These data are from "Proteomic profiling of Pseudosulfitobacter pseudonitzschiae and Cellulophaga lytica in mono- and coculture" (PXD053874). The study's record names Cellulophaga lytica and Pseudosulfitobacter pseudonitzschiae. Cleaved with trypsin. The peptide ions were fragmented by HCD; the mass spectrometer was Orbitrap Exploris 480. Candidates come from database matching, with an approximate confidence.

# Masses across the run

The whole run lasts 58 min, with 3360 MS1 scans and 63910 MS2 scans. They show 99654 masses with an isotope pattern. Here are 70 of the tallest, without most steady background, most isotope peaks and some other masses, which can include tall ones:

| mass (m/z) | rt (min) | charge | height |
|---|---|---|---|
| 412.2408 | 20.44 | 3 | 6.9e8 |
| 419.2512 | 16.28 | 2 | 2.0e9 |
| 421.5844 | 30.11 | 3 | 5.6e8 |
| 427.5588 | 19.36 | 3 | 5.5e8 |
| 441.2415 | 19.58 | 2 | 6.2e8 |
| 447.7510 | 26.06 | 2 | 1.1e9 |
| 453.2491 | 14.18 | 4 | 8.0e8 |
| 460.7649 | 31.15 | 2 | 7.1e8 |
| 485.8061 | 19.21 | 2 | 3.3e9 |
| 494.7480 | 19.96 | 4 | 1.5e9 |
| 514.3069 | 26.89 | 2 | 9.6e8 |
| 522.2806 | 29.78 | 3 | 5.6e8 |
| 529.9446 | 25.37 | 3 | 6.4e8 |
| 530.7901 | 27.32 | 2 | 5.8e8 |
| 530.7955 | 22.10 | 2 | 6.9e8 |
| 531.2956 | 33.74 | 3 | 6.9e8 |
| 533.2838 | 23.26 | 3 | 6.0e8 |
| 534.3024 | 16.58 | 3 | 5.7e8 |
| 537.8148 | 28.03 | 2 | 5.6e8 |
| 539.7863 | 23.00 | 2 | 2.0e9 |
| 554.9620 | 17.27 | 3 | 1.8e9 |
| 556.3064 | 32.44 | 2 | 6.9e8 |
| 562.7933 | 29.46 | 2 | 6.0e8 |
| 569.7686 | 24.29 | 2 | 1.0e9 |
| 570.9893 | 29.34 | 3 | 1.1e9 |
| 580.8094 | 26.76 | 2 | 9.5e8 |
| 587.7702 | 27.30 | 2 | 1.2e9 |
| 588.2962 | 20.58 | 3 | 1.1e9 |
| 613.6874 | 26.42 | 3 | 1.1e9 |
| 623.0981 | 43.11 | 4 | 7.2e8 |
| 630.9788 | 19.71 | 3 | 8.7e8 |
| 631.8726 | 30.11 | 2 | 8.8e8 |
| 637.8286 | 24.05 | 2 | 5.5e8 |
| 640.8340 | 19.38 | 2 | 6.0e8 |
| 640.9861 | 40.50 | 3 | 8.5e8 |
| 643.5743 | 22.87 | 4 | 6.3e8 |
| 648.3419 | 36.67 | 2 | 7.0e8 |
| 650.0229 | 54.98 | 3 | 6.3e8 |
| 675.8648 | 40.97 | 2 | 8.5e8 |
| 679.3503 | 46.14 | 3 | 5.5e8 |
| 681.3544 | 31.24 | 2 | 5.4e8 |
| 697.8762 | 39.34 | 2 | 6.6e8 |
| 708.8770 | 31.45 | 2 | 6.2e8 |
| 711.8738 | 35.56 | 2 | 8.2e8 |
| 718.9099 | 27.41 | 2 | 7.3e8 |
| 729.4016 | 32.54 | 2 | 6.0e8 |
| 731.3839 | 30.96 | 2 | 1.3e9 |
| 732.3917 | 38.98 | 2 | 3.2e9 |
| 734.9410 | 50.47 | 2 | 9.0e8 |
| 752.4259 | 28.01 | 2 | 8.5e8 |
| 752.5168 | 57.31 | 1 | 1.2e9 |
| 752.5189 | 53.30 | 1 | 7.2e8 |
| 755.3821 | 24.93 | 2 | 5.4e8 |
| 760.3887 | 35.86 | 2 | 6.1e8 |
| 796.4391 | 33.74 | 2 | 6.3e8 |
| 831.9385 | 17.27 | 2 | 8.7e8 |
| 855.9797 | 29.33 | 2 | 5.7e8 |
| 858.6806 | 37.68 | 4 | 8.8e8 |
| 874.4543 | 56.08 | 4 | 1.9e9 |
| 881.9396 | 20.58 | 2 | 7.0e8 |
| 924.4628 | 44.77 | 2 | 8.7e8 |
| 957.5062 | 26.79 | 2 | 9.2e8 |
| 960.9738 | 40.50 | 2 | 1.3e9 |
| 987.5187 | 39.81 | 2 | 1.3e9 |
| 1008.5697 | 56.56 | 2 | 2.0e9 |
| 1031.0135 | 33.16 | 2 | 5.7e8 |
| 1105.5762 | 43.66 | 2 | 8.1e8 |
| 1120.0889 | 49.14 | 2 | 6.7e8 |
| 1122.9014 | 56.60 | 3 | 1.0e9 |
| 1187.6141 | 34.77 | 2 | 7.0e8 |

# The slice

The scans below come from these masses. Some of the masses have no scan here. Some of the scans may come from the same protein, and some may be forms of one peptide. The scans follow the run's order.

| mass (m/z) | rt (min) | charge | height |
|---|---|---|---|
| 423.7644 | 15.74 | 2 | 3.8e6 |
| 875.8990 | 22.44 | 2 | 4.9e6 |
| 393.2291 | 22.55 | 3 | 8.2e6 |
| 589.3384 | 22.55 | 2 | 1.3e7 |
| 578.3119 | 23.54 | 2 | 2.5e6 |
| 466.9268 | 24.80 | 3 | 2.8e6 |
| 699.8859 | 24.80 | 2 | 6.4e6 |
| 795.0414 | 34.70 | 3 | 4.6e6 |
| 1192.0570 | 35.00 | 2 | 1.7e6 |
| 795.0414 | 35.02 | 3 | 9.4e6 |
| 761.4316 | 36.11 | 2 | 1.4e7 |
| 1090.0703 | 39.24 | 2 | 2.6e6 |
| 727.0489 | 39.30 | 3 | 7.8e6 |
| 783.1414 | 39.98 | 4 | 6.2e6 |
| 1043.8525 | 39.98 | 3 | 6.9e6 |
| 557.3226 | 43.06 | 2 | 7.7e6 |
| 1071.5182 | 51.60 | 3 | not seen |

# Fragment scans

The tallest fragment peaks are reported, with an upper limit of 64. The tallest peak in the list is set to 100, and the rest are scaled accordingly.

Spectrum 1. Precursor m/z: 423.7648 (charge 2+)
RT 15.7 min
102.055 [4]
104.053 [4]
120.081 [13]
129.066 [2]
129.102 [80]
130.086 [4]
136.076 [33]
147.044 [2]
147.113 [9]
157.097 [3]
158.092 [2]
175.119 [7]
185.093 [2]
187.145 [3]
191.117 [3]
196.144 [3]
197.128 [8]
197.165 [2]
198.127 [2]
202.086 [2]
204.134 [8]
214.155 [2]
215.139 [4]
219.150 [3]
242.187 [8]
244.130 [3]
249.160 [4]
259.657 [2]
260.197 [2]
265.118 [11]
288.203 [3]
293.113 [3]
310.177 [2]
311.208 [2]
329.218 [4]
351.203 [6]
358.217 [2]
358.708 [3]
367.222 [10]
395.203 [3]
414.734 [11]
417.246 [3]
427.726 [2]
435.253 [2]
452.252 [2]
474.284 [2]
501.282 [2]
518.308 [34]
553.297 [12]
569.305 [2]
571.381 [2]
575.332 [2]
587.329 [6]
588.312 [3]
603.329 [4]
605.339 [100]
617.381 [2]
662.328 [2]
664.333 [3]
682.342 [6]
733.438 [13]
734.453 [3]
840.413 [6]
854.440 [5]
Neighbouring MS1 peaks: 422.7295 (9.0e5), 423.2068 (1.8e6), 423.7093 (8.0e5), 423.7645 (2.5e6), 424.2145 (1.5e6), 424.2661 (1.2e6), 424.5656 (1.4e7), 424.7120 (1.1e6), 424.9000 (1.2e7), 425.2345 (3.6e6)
What each peak is:
y1 +R: 175.119
y4 +VIM: 518.308
y4++: 259.657
y5 +S: 605.339
y6 +K: 733.438
y6++: 367.222
b2 +LK: 242.187
b3 +S: 329.218
y1-NH3: 158.092
y4-NH3: 501.282
y5-H2O: 587.329
y5-NH3: 588.312
y6-H2O++: 358.217
y6-NH3++: 358.708
b3-H2O: 311.208
immonium M: 104.053
Candidate sequences:
1. LKSVIMR, 0.55
Protein: Polyphosphate kinase (ppk, A0A221JXM4, Pseudosulfitobacter pseudonitzschiae), if the peptide is right

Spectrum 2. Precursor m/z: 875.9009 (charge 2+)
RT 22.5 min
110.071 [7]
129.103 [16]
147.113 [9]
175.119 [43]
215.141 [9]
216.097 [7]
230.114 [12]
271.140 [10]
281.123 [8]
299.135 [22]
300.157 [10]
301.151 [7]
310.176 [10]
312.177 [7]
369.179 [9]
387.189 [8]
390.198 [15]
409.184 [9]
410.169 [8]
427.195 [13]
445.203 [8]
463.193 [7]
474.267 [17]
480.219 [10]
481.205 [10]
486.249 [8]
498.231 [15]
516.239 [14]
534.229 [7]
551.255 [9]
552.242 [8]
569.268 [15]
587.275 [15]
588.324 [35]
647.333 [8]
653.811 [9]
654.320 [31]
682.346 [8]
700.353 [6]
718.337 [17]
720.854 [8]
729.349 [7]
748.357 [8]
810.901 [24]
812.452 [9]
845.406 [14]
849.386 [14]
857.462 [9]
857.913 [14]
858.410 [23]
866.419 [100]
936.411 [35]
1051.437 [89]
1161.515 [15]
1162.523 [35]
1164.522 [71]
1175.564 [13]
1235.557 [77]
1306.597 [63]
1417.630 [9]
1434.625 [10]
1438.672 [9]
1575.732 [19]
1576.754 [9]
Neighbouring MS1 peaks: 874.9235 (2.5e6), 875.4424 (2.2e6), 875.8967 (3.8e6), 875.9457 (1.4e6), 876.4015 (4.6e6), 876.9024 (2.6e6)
What each peak is:
y1 +K: 147.113
y4 +NNV: 474.267
y6 +ED: 718.337
y7 +M: 849.386
y8 +S: 936.411
y9 +D: 1051.437
y10 +I: 1164.522
y11 +A: 1235.557
y12 +A: 1306.597
b3 +GGT: 216.097
b5 +TQ: 445.203
b6 +A: 516.239
b7 +A: 587.275
b8 +I: 700.353
y1-H2O: 129.103
y13-NH3: 1417.630
b4-H2O: 299.135
b5-H2O: 427.195
b6-H2O: 498.231
b7-H2O: 569.268
b8-H2O: 682.346
internal-TQ: 230.114
internal-QAA: 271.140
internal-AID: 300.157
internal-TQA: 301.151
internal-AIDS: 387.189
Candidate sequences:
1. GGTTQAAIDSMEDNNVK, 0.99
Protein: Pyrroline-5-carboxylate reductase (proC, F0RB88)

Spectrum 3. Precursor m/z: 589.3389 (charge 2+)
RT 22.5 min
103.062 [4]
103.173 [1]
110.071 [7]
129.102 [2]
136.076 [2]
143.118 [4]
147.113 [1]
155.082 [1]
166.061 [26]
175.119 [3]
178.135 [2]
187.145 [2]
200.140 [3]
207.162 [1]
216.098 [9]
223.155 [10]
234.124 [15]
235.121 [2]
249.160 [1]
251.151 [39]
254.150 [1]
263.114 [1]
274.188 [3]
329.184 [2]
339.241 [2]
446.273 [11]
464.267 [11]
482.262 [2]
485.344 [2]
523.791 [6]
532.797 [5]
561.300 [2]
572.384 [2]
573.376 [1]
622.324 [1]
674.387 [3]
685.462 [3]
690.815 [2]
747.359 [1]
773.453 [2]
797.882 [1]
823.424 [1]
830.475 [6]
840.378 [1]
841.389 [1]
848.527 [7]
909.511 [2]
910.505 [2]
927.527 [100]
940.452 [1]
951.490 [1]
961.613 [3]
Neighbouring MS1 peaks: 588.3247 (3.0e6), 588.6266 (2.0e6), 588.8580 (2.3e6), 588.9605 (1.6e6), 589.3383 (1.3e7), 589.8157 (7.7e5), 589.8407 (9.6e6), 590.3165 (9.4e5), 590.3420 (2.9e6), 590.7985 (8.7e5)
What each peak is:
y1 +R: 175.119
y4 +GTL: 446.273
y5 +D: 561.300
y6 +L: 674.387
y7 +V: 773.453
y8 +G: 830.475
y9 +P: 927.527
y9++: 464.267
y10++ +H: 532.797
b2 +IH: 251.151
y6-NH3++: 329.184
y9-H2O: 909.511
y9-NH3: 910.505
y10-H2O++: 523.791
a2: 223.155
internal-PG: 155.082
internal-HP: 235.121
internal-PGV: 254.150
internal-PGVLD: 482.262
immonium H: 110.071
Candidate sequences:
1. IHPGVLDGTLR, 0.99
Protein: DUF177 domain-containing protein (Celly_1270, F0RGR9)

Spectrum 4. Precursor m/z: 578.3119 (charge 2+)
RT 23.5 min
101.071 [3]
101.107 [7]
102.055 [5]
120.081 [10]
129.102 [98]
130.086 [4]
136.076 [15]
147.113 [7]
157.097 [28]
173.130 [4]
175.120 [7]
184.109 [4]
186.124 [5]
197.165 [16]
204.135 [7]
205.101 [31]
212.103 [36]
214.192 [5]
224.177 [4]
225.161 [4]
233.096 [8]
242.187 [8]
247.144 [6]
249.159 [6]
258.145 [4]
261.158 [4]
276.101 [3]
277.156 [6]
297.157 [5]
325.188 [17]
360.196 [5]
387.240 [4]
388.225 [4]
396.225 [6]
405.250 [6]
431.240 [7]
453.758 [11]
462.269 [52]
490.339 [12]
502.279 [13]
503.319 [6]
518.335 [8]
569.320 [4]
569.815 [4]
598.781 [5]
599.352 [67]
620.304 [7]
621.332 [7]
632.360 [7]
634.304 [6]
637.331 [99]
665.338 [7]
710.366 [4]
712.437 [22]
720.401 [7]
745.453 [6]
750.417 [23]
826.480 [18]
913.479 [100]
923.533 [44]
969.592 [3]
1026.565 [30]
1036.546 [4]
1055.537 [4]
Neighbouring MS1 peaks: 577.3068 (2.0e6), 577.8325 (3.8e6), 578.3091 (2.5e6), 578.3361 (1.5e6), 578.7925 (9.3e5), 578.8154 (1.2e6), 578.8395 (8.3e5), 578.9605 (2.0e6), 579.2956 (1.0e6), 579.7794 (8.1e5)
What each peak is:
y1 +K: 147.113
y2 +G: 204.135
y6: 599.352
y7 +L: 712.437
y8 +N: 826.480
y9 +P: 923.533
y9++: 462.269
b2 +TM: 233.096
y1-H2O: 129.102
y1-NH3: 130.086
y2-H2O: 186.124
y9-NH3++: 453.758
a2: 205.101
internal-PAQ: 297.157
internal-PNL: 325.188
internal-NLPA: 396.225
immonium Q: 101.071
immonium K: 101.107
Candidate sequences:
1. TMPNLPAQVGK, 0.99
Protein: Pyrroline-5-carboxylate reductase (proC, F0RB88)

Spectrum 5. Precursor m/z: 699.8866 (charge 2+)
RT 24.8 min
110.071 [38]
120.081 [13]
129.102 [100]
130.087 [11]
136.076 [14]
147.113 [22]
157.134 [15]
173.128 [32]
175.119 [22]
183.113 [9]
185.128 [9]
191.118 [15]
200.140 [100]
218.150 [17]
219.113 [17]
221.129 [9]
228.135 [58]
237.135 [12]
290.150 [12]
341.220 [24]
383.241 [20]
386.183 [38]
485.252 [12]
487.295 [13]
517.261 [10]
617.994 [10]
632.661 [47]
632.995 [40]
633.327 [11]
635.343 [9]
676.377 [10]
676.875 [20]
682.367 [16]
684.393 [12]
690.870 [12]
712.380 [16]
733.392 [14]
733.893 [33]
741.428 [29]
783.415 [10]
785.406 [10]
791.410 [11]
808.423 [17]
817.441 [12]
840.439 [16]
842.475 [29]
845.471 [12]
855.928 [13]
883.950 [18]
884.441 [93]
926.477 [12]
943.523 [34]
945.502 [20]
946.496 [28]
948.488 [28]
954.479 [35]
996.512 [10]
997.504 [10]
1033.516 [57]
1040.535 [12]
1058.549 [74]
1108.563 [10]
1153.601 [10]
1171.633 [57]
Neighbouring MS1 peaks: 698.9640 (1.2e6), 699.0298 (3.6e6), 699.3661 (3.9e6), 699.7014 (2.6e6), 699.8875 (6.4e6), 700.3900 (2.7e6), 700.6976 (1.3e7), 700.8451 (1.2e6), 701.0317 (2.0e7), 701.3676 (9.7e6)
What each peak is:
y1 +K: 147.113
y3 +HV: 383.241
y7: 741.428
y8 +T: 842.475
y9 +T: 943.523
y10 +D: 1058.549
y11 +L: 1171.633
b2 +NL: 228.135
b3 +L: 341.220
y1-H2O: 129.102
y1-NH3: 130.087
y10-H2O: 1040.535
a2: 200.140
immonium H: 110.071
Candidate sequences:
1. NLLDTTGTSIHVK, 0.99
Protein: Pyrroline-5-carboxylate reductase (proC, F0RB88)
Probable second peptide in the scan: TFHVGGIAGNISEDNKLEAK (3+), giving y2 218.150, b3 386.183, b4 485.252, b7 712.380, b8 783.415, y7 817.441, b9 840.439, b10 954.479, y9 1033.516

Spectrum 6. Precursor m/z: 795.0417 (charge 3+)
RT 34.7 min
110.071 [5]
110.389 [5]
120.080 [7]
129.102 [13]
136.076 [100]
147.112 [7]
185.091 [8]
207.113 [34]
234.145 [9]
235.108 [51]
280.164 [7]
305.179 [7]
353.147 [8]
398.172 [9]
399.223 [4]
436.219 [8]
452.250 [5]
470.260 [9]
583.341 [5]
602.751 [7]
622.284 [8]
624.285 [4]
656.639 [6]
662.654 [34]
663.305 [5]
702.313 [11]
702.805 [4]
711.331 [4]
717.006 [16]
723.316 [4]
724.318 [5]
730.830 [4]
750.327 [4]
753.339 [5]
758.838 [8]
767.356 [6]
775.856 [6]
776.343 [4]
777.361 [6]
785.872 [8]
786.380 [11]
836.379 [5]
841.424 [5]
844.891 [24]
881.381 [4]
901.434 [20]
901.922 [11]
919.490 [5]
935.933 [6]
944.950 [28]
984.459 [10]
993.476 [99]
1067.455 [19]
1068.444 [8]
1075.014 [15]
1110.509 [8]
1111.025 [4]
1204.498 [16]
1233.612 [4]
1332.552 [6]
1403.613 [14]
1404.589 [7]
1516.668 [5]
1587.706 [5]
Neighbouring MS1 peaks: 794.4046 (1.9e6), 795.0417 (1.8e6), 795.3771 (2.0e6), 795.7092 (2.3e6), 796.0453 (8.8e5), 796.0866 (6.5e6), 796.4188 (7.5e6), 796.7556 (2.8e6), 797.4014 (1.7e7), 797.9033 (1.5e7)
What each peak is:
y1 +K: 147.112
y2 +S: 234.145
y3 +A: 305.179
y4 +M: 436.219
y6 +GE: 622.284
y7 +M: 753.339
y8 +Q: 881.381
y10 +GE: 1067.455
y11 +H: 1204.498
y11++: 602.751
y12 +Q: 1332.552
y13 +A: 1403.613
y13++: 702.313
y14 +I: 1516.668
y14++: 758.838
y15 +A: 1587.706
y16++ +T: 844.891
y17++ +L: 901.434
y18++ +S: 944.950
y19++ +P: 993.476
y19+++: 662.654
y20++ +Y: 1075.014
y20+++: 717.006
y21++ +A: 1110.509
b2 +YA: 235.108
b3 +Y: 398.172
y1-H2O: 129.102
y14-NH3++: 750.327
y16-NH3++: 836.379
y18-H2O++: 935.933
y19-H2O++: 984.459
a2: 207.113
internal-PS: 185.091
internal-PSLT: 399.223
internal-PSLTA: 470.260
internal-PSLTAI: 583.341
immonium H: 110.071
immonium Y: 136.076
Candidate sequences:
1. YAYPSLTAIAQHGEQMGEMASK, 0.99
Protein: Transcriptional regulator, LacI family (Celly_0843, F0RCY8)

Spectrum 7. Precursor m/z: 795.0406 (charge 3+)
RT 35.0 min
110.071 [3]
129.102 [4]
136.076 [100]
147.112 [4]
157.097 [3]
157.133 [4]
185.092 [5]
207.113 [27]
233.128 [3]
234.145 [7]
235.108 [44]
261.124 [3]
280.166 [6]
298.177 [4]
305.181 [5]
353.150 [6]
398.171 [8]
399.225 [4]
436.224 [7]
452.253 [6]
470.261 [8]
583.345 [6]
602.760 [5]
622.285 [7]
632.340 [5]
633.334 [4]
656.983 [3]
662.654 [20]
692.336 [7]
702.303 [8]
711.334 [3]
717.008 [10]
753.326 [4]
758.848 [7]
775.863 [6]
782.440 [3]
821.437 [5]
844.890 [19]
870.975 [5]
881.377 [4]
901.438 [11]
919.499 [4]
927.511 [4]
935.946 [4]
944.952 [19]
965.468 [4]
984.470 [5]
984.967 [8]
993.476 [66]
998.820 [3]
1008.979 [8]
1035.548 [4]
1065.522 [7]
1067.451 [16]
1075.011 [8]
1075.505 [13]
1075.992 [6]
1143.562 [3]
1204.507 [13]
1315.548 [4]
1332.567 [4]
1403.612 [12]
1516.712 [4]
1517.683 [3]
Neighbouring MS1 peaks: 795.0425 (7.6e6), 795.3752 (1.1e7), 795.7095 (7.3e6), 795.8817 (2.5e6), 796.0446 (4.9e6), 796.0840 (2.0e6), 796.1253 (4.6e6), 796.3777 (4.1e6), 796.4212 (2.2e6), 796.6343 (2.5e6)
The same precursor as scan 6 and at about the same time. Recurring here: scan 6's y14++, y16++, y17++, y18++, y19++, y19+++, y20++ and y20+++.
What each peak is:
y1 +K: 147.112
y2 +S: 234.145
y3 +A: 305.181
y4 +M: 436.224
y6 +GE: 622.285
y7 +M: 753.326
y8 +Q: 881.377
y10 +GE: 1067.451
y11 +H: 1204.507
y11++: 602.760
y12 +Q: 1332.567
y13 +A: 1403.612
y13++: 702.303
y14 +I: 1516.712
y14++: 758.848
y16++ +TA: 844.890
y17++ +L: 901.438
y18++ +S: 944.952
y19++ +P: 993.476
y19+++: 662.654
y20++ +Y: 1075.011
y20+++: 717.008
b2 +YA: 235.108
b3 +Y: 398.171
b20++: 1075.505
y1-H2O: 129.102
y12-NH3: 1315.548
y18-H2O++: 935.946
y19-H2O++: 984.470
y19-NH3++: 984.967
a2: 207.113
internal-PS-CO: 157.097
internal-PS: 185.092
internal-YP-CO: 233.128
internal-YP: 261.124
internal-PSL-H2O: 280.166
internal-PSL: 298.177
internal-PSLT: 399.225
internal-PSLTA: 470.261
internal-PSLTAI: 583.345
immonium H: 110.071
immonium Y: 136.076
Candidate sequences:
1. YAYPSLTAIAQHGEQMGEMASK, 0.99
Protein: Transcriptional regulator, LacI family (Celly_0843, F0RCY8)

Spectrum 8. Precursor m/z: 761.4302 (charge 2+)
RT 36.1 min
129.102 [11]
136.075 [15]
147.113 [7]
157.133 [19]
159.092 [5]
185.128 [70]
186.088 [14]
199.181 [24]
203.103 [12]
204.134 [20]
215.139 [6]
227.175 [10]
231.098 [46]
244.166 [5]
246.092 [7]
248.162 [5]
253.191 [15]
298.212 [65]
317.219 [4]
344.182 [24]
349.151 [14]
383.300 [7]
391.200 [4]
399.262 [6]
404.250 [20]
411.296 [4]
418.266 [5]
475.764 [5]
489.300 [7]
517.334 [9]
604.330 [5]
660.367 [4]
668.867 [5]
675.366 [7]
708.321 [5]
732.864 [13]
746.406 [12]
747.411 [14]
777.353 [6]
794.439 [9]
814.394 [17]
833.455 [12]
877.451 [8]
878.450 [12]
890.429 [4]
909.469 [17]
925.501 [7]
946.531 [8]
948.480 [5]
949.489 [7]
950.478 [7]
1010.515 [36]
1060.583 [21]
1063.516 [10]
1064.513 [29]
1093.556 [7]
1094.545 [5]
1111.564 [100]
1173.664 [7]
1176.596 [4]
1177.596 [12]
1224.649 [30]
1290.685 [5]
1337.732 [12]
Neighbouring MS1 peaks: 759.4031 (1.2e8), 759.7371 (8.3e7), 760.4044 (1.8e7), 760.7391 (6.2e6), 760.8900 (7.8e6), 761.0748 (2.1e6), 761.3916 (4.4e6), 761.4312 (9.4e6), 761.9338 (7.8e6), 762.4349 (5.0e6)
What each peak is:
y1 +K: 147.113
y2 +G: 204.134
y3 +I: 317.219
y4 +S: 404.250
y5 +L: 517.334
y7 +NY: 794.439
y8 +D: 909.469
y9 +T: 1010.515
y10 +T: 1111.564
y11 +I: 1224.649
y12 +L: 1337.732
b2 +IA: 185.128
b3 +L: 298.212
b4 +I: 411.296
y1-H2O: 129.102
y10-H2O: 1093.556
y10-NH3: 1094.545
y12-H2O++: 660.367
a2: 157.133
a4: 383.300
internal-LI-CO: 199.181
internal-TT: 203.103
internal-IT: 215.139
internal-LI: 227.175
internal-NYL: 391.200
internal-ALIT: 399.262
immonium Y: 136.075
Candidate sequences:
1. IALITTDNYLSIGK, 0.99
Protein: Transcriptional regulator, LacI family (Celly_0843, F0RCY8)
Probable second peptide in the scan: TELIDAMAADAGITK (2+), giving b2 231.098, y2 248.162, b3 344.182, y4 418.266, y5 489.300, y6 604.330, y7 675.366, y8 746.406, y9 877.451, y10 948.480, y11 1063.516, y12 1176.596

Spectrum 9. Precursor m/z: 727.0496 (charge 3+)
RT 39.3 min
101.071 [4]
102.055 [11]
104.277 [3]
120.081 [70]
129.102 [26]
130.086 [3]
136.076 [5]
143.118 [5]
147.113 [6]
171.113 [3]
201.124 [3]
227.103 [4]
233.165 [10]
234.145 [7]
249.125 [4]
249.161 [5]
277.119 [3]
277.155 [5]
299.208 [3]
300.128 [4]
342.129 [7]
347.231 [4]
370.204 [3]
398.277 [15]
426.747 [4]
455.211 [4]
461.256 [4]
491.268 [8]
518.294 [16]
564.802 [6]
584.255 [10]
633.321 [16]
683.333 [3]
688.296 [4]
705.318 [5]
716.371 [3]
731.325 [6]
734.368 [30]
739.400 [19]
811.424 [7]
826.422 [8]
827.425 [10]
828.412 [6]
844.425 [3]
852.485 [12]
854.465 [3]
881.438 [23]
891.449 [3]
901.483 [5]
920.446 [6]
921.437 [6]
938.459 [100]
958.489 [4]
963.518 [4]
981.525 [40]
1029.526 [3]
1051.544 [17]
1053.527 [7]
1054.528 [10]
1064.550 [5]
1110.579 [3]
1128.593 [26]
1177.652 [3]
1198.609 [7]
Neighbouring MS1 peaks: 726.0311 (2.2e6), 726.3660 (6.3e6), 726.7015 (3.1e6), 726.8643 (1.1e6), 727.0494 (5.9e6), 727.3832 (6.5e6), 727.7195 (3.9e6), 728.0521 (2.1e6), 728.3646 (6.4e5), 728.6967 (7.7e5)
What each peak is:
y1 +K: 147.113
y2 +S: 234.145
y3 +L: 347.231
y5 +GN: 518.294
y6 +D: 633.321
y7 +T: 734.368
y8 +F: 881.438
y9 +G: 938.459
y10 +I: 1051.544
y11 +F: 1198.609
b2 +GL: 171.113
b3 +K: 299.208
b4 +V: 398.277
b7 +PED: 739.400
b7++: 370.204
b8 +I: 852.485
b8++: 426.747
b9 +E: 981.525
b9++: 491.268
b10 +F: 1128.593
b10++: 564.802
y1-H2O: 129.102
y1-NH3: 130.086
y9-H2O: 920.446
y9-NH3: 921.437
b9-H2O: 963.518
b10-H2O: 1110.579
a2: 143.118
internal-LS: 201.124
internal-PE: 227.103
internal-FT: 249.125
internal-EF: 277.119
internal-PED: 342.129
internal-PEDI: 455.211
internal-PEDIE: 584.255
internal-PEDIEF: 731.325
immonium E: 102.055
immonium F: 120.081
Candidate sequences:
1. GLKVPEDIEFIGFTDGNLSK, 0.99
Protein: Transcriptional regulator, LacI family (Celly_0843, F0RCY8)

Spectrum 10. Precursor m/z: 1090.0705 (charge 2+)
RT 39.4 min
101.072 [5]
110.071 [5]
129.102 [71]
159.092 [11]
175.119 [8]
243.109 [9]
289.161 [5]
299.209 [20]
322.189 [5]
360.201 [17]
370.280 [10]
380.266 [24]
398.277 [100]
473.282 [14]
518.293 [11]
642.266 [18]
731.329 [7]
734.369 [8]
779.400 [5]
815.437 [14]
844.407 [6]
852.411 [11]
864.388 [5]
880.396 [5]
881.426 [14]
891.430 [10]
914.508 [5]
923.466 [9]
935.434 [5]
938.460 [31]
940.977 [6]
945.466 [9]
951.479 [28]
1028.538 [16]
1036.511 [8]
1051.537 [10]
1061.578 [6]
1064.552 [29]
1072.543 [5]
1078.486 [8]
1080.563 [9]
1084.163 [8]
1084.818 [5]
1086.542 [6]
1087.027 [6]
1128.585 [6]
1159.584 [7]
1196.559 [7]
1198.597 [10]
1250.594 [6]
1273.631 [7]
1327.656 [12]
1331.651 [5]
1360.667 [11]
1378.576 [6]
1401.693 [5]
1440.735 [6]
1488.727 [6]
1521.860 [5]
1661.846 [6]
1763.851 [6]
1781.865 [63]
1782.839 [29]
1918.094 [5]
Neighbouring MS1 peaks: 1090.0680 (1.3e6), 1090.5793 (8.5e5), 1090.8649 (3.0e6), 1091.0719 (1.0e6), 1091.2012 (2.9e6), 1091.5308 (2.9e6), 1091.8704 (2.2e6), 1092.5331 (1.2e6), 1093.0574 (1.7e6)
The same neutral mass as scan 9, at another charge and at about the same time. The peaks in common include that scan's b4, b10, y5, y7, y8, y9, y10 and y11.
What each peak is:
y5: 518.293
y7 +TD: 734.369
y8 +F: 881.426
y9 +G: 938.460
y10 +I: 1051.537
y11 +F: 1198.597
y12 +E: 1327.656
y13 +I: 1440.735
y16 +PED: 1781.865
y16++: 891.430
y17++ +V: 940.977
b3 +GLK: 299.209
b4 +V: 398.277
b10: 1128.585
b15: 1661.846
y1-H2O: 129.102
y16-H2O: 1763.851
b4-H2O: 380.266
a4: 370.280
internal-PEDIEF: 731.329
Candidate sequences:
1. GLKVPEDIEFIGFTDGNLSK, 0.99
Protein: Transcriptional regulator, LacI family (Celly_0843, F0RCY8)
Probable second peptide in the scan: HNDQFPLVIWQTGSGTQSNMNVNEVIANR (3+), giving y1 175.119, y2 289.161, y3 360.201, y4 473.282, b5 642.266, y7 815.437, y8 914.508, b9 1064.552, y10 1159.584, y11 1273.631, y12 1360.667, y13 1488.727

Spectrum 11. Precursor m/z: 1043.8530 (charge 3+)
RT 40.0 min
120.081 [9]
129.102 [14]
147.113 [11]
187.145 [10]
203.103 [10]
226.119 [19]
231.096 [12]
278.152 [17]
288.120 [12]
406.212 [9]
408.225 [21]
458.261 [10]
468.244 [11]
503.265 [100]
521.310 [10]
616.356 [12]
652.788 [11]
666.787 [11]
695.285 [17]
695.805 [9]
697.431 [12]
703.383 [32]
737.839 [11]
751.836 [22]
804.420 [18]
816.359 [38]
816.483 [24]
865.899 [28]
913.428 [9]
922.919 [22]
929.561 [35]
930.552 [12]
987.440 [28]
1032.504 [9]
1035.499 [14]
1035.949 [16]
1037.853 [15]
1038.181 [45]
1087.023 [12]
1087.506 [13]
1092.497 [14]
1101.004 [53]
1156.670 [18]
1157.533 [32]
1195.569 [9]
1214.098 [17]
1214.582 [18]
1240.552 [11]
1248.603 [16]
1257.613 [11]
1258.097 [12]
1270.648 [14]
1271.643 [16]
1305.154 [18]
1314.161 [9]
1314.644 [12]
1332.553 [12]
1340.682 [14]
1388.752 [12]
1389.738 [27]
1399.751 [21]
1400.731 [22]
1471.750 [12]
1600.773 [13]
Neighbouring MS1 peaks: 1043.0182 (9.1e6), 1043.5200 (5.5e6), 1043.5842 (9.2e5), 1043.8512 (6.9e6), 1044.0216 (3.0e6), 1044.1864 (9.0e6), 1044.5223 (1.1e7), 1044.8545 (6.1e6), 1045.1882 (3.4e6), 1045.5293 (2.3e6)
What each peak is:
y1 +K: 147.113
y2 +M: 278.152
y3 +Q: 406.212
y4 +P: 503.265
y5 +L: 616.356
y6 +S: 703.383
y8 +IL: 929.561
y10 +NL: 1156.670
y12 +NE: 1399.751
b2 +TE: 231.096
b3 +G: 288.120
b11: 1332.553
b11++: 666.787
b12++ +G: 695.285
b13++ +L: 751.836
b14++ +E: 816.359
b15++ +V: 865.899
b16++ +N: 922.919
b17++ +E: 987.440
b19++ +NL: 1101.004
b20++ +I: 1157.533
b21++ +L: 1214.098
b22++ +S: 1257.613
b23++ +L: 1314.161
y1-H2O: 129.102
b18-NH3++: 1035.949
b19-NH3++: 1092.497
b22-H2O++: 1248.603
b23-H2O++: 1305.154
a2: 203.103
prec-H2O+++: 1037.853
prec-NH3+++: 1038.181
internal-PQ: 226.119
Candidate sequences:
1. TEGYC[+71.0371]DALRDHGLEVNENLILSLPQMK, 0.90
Protein: Transcriptional regulator, LacI family (Celly_0843, F0RCY8)

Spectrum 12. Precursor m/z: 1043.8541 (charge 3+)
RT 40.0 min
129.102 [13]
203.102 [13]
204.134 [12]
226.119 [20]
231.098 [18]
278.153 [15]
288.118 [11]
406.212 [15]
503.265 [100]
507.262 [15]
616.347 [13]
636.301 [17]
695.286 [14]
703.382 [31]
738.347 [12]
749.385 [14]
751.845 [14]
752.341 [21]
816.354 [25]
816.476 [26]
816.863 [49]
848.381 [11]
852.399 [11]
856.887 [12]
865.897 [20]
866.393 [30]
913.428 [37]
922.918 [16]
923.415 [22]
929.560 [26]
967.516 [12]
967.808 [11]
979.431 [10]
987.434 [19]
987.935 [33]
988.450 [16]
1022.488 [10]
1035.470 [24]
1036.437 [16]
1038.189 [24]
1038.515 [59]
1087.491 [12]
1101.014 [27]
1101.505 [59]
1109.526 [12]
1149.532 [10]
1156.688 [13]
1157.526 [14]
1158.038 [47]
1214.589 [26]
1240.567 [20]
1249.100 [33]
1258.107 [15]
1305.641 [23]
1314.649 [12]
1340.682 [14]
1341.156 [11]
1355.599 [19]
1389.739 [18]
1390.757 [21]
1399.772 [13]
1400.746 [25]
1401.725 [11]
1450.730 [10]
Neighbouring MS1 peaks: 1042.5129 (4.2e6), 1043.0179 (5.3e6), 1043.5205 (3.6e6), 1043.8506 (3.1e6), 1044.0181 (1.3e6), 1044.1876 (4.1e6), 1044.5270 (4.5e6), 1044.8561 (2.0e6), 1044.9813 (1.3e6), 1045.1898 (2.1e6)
Same precursor as scan 11 and at about the same time. Shared peaks include scan 11's y2, y3, y4, y5, y6, y8, y10 and y12.
What each peak is:
y2 +MK: 278.153
y3 +Q: 406.212
y4 +P: 503.265
y5 +L: 616.347
y6 +S: 703.382
y7 +L: 816.476
y8 +I: 929.560
y10 +NL: 1156.688
y12 +NE: 1399.772
b2 +TE: 231.098
b3 +G: 288.118
b12++: 695.286
b13++ +L: 751.845
b14++ +E: 816.354
b15++ +V: 865.897
b16++ +N: 922.918
b17++ +E: 987.434
b19++ +NL: 1101.014
b20++ +I: 1157.526
y1-H2O: 129.102
b15-H2O++: 856.887
b18-H2O++: 1035.470
b22-NH3++: 1249.100
b23-NH3++: 1305.641
a2: 203.102
prec-NH3+++: 1038.189
internal-PQ: 226.119
b13++ isotope: 752.341
b15++ isotope: 866.393
b16++ isotope: 923.415
b17++ isotope: 987.935
prec-NH3+++ isotope: 1038.515
Candidate sequences:
1. TEGYC[+71.0371]DALRDHGLEVNENLILSLPQMK, 0.90
Protein: Transcriptional regulator, LacI family (Celly_0843, F0RCY8)

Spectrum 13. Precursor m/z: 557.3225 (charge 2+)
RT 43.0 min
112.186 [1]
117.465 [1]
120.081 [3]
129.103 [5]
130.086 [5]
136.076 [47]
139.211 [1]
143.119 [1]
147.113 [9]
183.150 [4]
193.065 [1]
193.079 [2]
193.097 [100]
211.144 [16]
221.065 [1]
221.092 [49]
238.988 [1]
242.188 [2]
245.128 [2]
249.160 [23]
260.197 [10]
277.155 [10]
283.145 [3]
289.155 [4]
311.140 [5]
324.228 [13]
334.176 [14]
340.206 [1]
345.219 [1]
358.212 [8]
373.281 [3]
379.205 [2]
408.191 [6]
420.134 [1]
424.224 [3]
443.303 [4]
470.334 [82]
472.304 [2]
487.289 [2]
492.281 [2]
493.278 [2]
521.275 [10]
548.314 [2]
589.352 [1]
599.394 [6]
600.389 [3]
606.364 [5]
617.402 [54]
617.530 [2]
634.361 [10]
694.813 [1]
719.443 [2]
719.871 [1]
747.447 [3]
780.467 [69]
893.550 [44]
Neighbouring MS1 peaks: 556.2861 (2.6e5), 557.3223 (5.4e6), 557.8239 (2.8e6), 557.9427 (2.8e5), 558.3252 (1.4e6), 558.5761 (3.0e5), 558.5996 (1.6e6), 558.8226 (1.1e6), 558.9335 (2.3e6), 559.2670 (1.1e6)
What each peak is:
y1 +K: 147.113
y2 +I: 260.197
y3 +L: 373.281
y4 +P: 470.334
y5 +F: 617.402
y6 +Y: 780.467
y7 +L: 893.550
b2 +GY: 221.092
b3 +L: 334.176
y1-H2O: 129.103
y1-NH3: 130.086
y2-H2O: 242.188
a2: 193.097
prec-H2O++: 548.314
internal-PL-CO: 183.150
internal-PL: 211.144
internal-FP: 245.128
internal-YL-CO: 249.160
internal-YL: 277.155
internal-YF-CO: 283.145
internal-YF: 311.140
internal-PLI: 324.228
internal-FPL: 358.212
internal-YFP: 408.191
internal-LYF: 424.224
internal-LYFP: 521.275
immonium F: 120.081
immonium Y: 136.076
Candidate sequences:
1. GYLYFPLIK, 0.99
Protein: Transcriptional repressor, CopY family (Celly_0847, F0RCZ2)

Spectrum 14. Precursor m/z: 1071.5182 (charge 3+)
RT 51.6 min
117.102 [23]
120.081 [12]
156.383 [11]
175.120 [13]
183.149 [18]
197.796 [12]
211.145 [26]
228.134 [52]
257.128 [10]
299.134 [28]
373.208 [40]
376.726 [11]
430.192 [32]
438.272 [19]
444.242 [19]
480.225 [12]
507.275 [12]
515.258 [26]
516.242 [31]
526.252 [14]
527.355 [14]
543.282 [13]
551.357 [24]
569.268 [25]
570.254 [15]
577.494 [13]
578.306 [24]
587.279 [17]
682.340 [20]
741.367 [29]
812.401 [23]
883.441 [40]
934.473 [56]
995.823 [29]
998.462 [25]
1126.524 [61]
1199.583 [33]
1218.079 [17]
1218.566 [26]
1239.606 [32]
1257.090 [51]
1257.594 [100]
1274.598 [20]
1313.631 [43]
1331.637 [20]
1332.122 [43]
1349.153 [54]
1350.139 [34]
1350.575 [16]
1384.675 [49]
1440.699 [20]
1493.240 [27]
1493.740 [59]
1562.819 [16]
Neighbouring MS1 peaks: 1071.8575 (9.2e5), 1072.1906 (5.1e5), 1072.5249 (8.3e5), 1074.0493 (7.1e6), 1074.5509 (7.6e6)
What each peak is:
y1 +R: 175.120
y4 +AFN: 507.275
y5 +A: 578.306
y6 +Y: 741.367
y7 +A: 812.401
y8 +A: 883.441
y9 +D: 998.462
y10 +Q: 1126.524
y11 +I: 1239.606
y21++: 1199.583
y22++ +D: 1257.090
y23++ +I: 1313.631
y24++ +A: 1349.153
y25++ +A: 1384.675
b6: 516.242
b7 +A: 587.279
b4-H2O: 299.134
b7-H2O: 569.268
b7-NH3: 570.254
b8-H2O: 682.340
immonium F: 120.081
y22++ isotope: 1257.594
Candidate sequences:
1. GGTTQAAIDSMEDNNVKQLIQDAAYAAFNR, 0.90
Protein: Pyrroline-5-carboxylate reductase (proC, F0RB88)

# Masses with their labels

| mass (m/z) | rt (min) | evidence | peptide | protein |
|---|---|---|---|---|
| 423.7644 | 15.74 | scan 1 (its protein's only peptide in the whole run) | LKSVIMR (uncertain) | ppk, if the peptide is right (rests on one peptide) |
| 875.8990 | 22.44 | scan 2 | GGTTQAAIDSMEDNNVK | proC |
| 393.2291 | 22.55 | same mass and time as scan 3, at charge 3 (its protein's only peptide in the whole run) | IHPGVLDGTLR | DUF177 domain-containing protein (F0RGR9) (rests on one peptide) |
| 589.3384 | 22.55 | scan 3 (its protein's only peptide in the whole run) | IHPGVLDGTLR | DUF177 domain-containing protein (F0RGR9) (rests on one peptide) |
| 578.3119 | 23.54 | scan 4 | TMPNLPAQVGK | proC |
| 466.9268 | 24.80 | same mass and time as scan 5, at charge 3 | NLLDTTGTSIHVK | proC |
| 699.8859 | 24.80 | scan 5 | NLLDTTGTSIHVK | proC |
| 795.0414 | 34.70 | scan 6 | YAYPSLTAIAQHGEQMGEMASK | Transcriptional regulator, LacI family (F0RCY8) |
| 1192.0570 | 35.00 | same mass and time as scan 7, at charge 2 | YAYPSLTAIAQHGEQMGEMASK | Transcriptional regulator, LacI family (F0RCY8) |
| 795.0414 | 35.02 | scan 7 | YAYPSLTAIAQHGEQMGEMASK | Transcriptional regulator, LacI family (F0RCY8) |
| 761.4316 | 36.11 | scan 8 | IALITTDNYLSIGK | Transcriptional regulator, LacI family (F0RCY8) |
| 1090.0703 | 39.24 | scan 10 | GLKVPEDIEFIGFTDGNLSK | Transcriptional regulator, LacI family (F0RCY8) |
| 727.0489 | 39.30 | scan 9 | GLKVPEDIEFIGFTDGNLSK | Transcriptional regulator, LacI family (F0RCY8) |
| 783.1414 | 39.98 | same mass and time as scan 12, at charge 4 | TEGYC[+71.0371]DALRDHGLEVNENLILSLPQMK | Transcriptional regulator, LacI family (F0RCY8) |
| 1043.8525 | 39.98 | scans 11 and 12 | TEGYC[+71.0371]DALRDHGLEVNENLILSLPQMK | Transcriptional regulator, LacI family (F0RCY8) |
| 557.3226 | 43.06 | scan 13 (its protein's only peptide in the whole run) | GYLYFPLIK | Transcriptional repressor, CopY family (F0RCZ2) (rests on one peptide) |
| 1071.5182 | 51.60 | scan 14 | GGTTQAAIDSMEDNNVKQLIQDAAYAAFNR | proC |

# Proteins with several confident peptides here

- Scans 2, 4, 5 and 14: 4 peptides of Pyrroline-5-carboxylate reductase (proC, F0RB88). These scans cover residues 115-125, 146-158 and 231-260 of its 268 residues.
- Scans 6, 7, 8, 9, 10, 11 and 12: 4 peptides of Transcriptional regulator, LacI family (Celly_0843, F0RCY8). These scans cover residues 187-200, 203-229 and 266-307 of its 339 residues.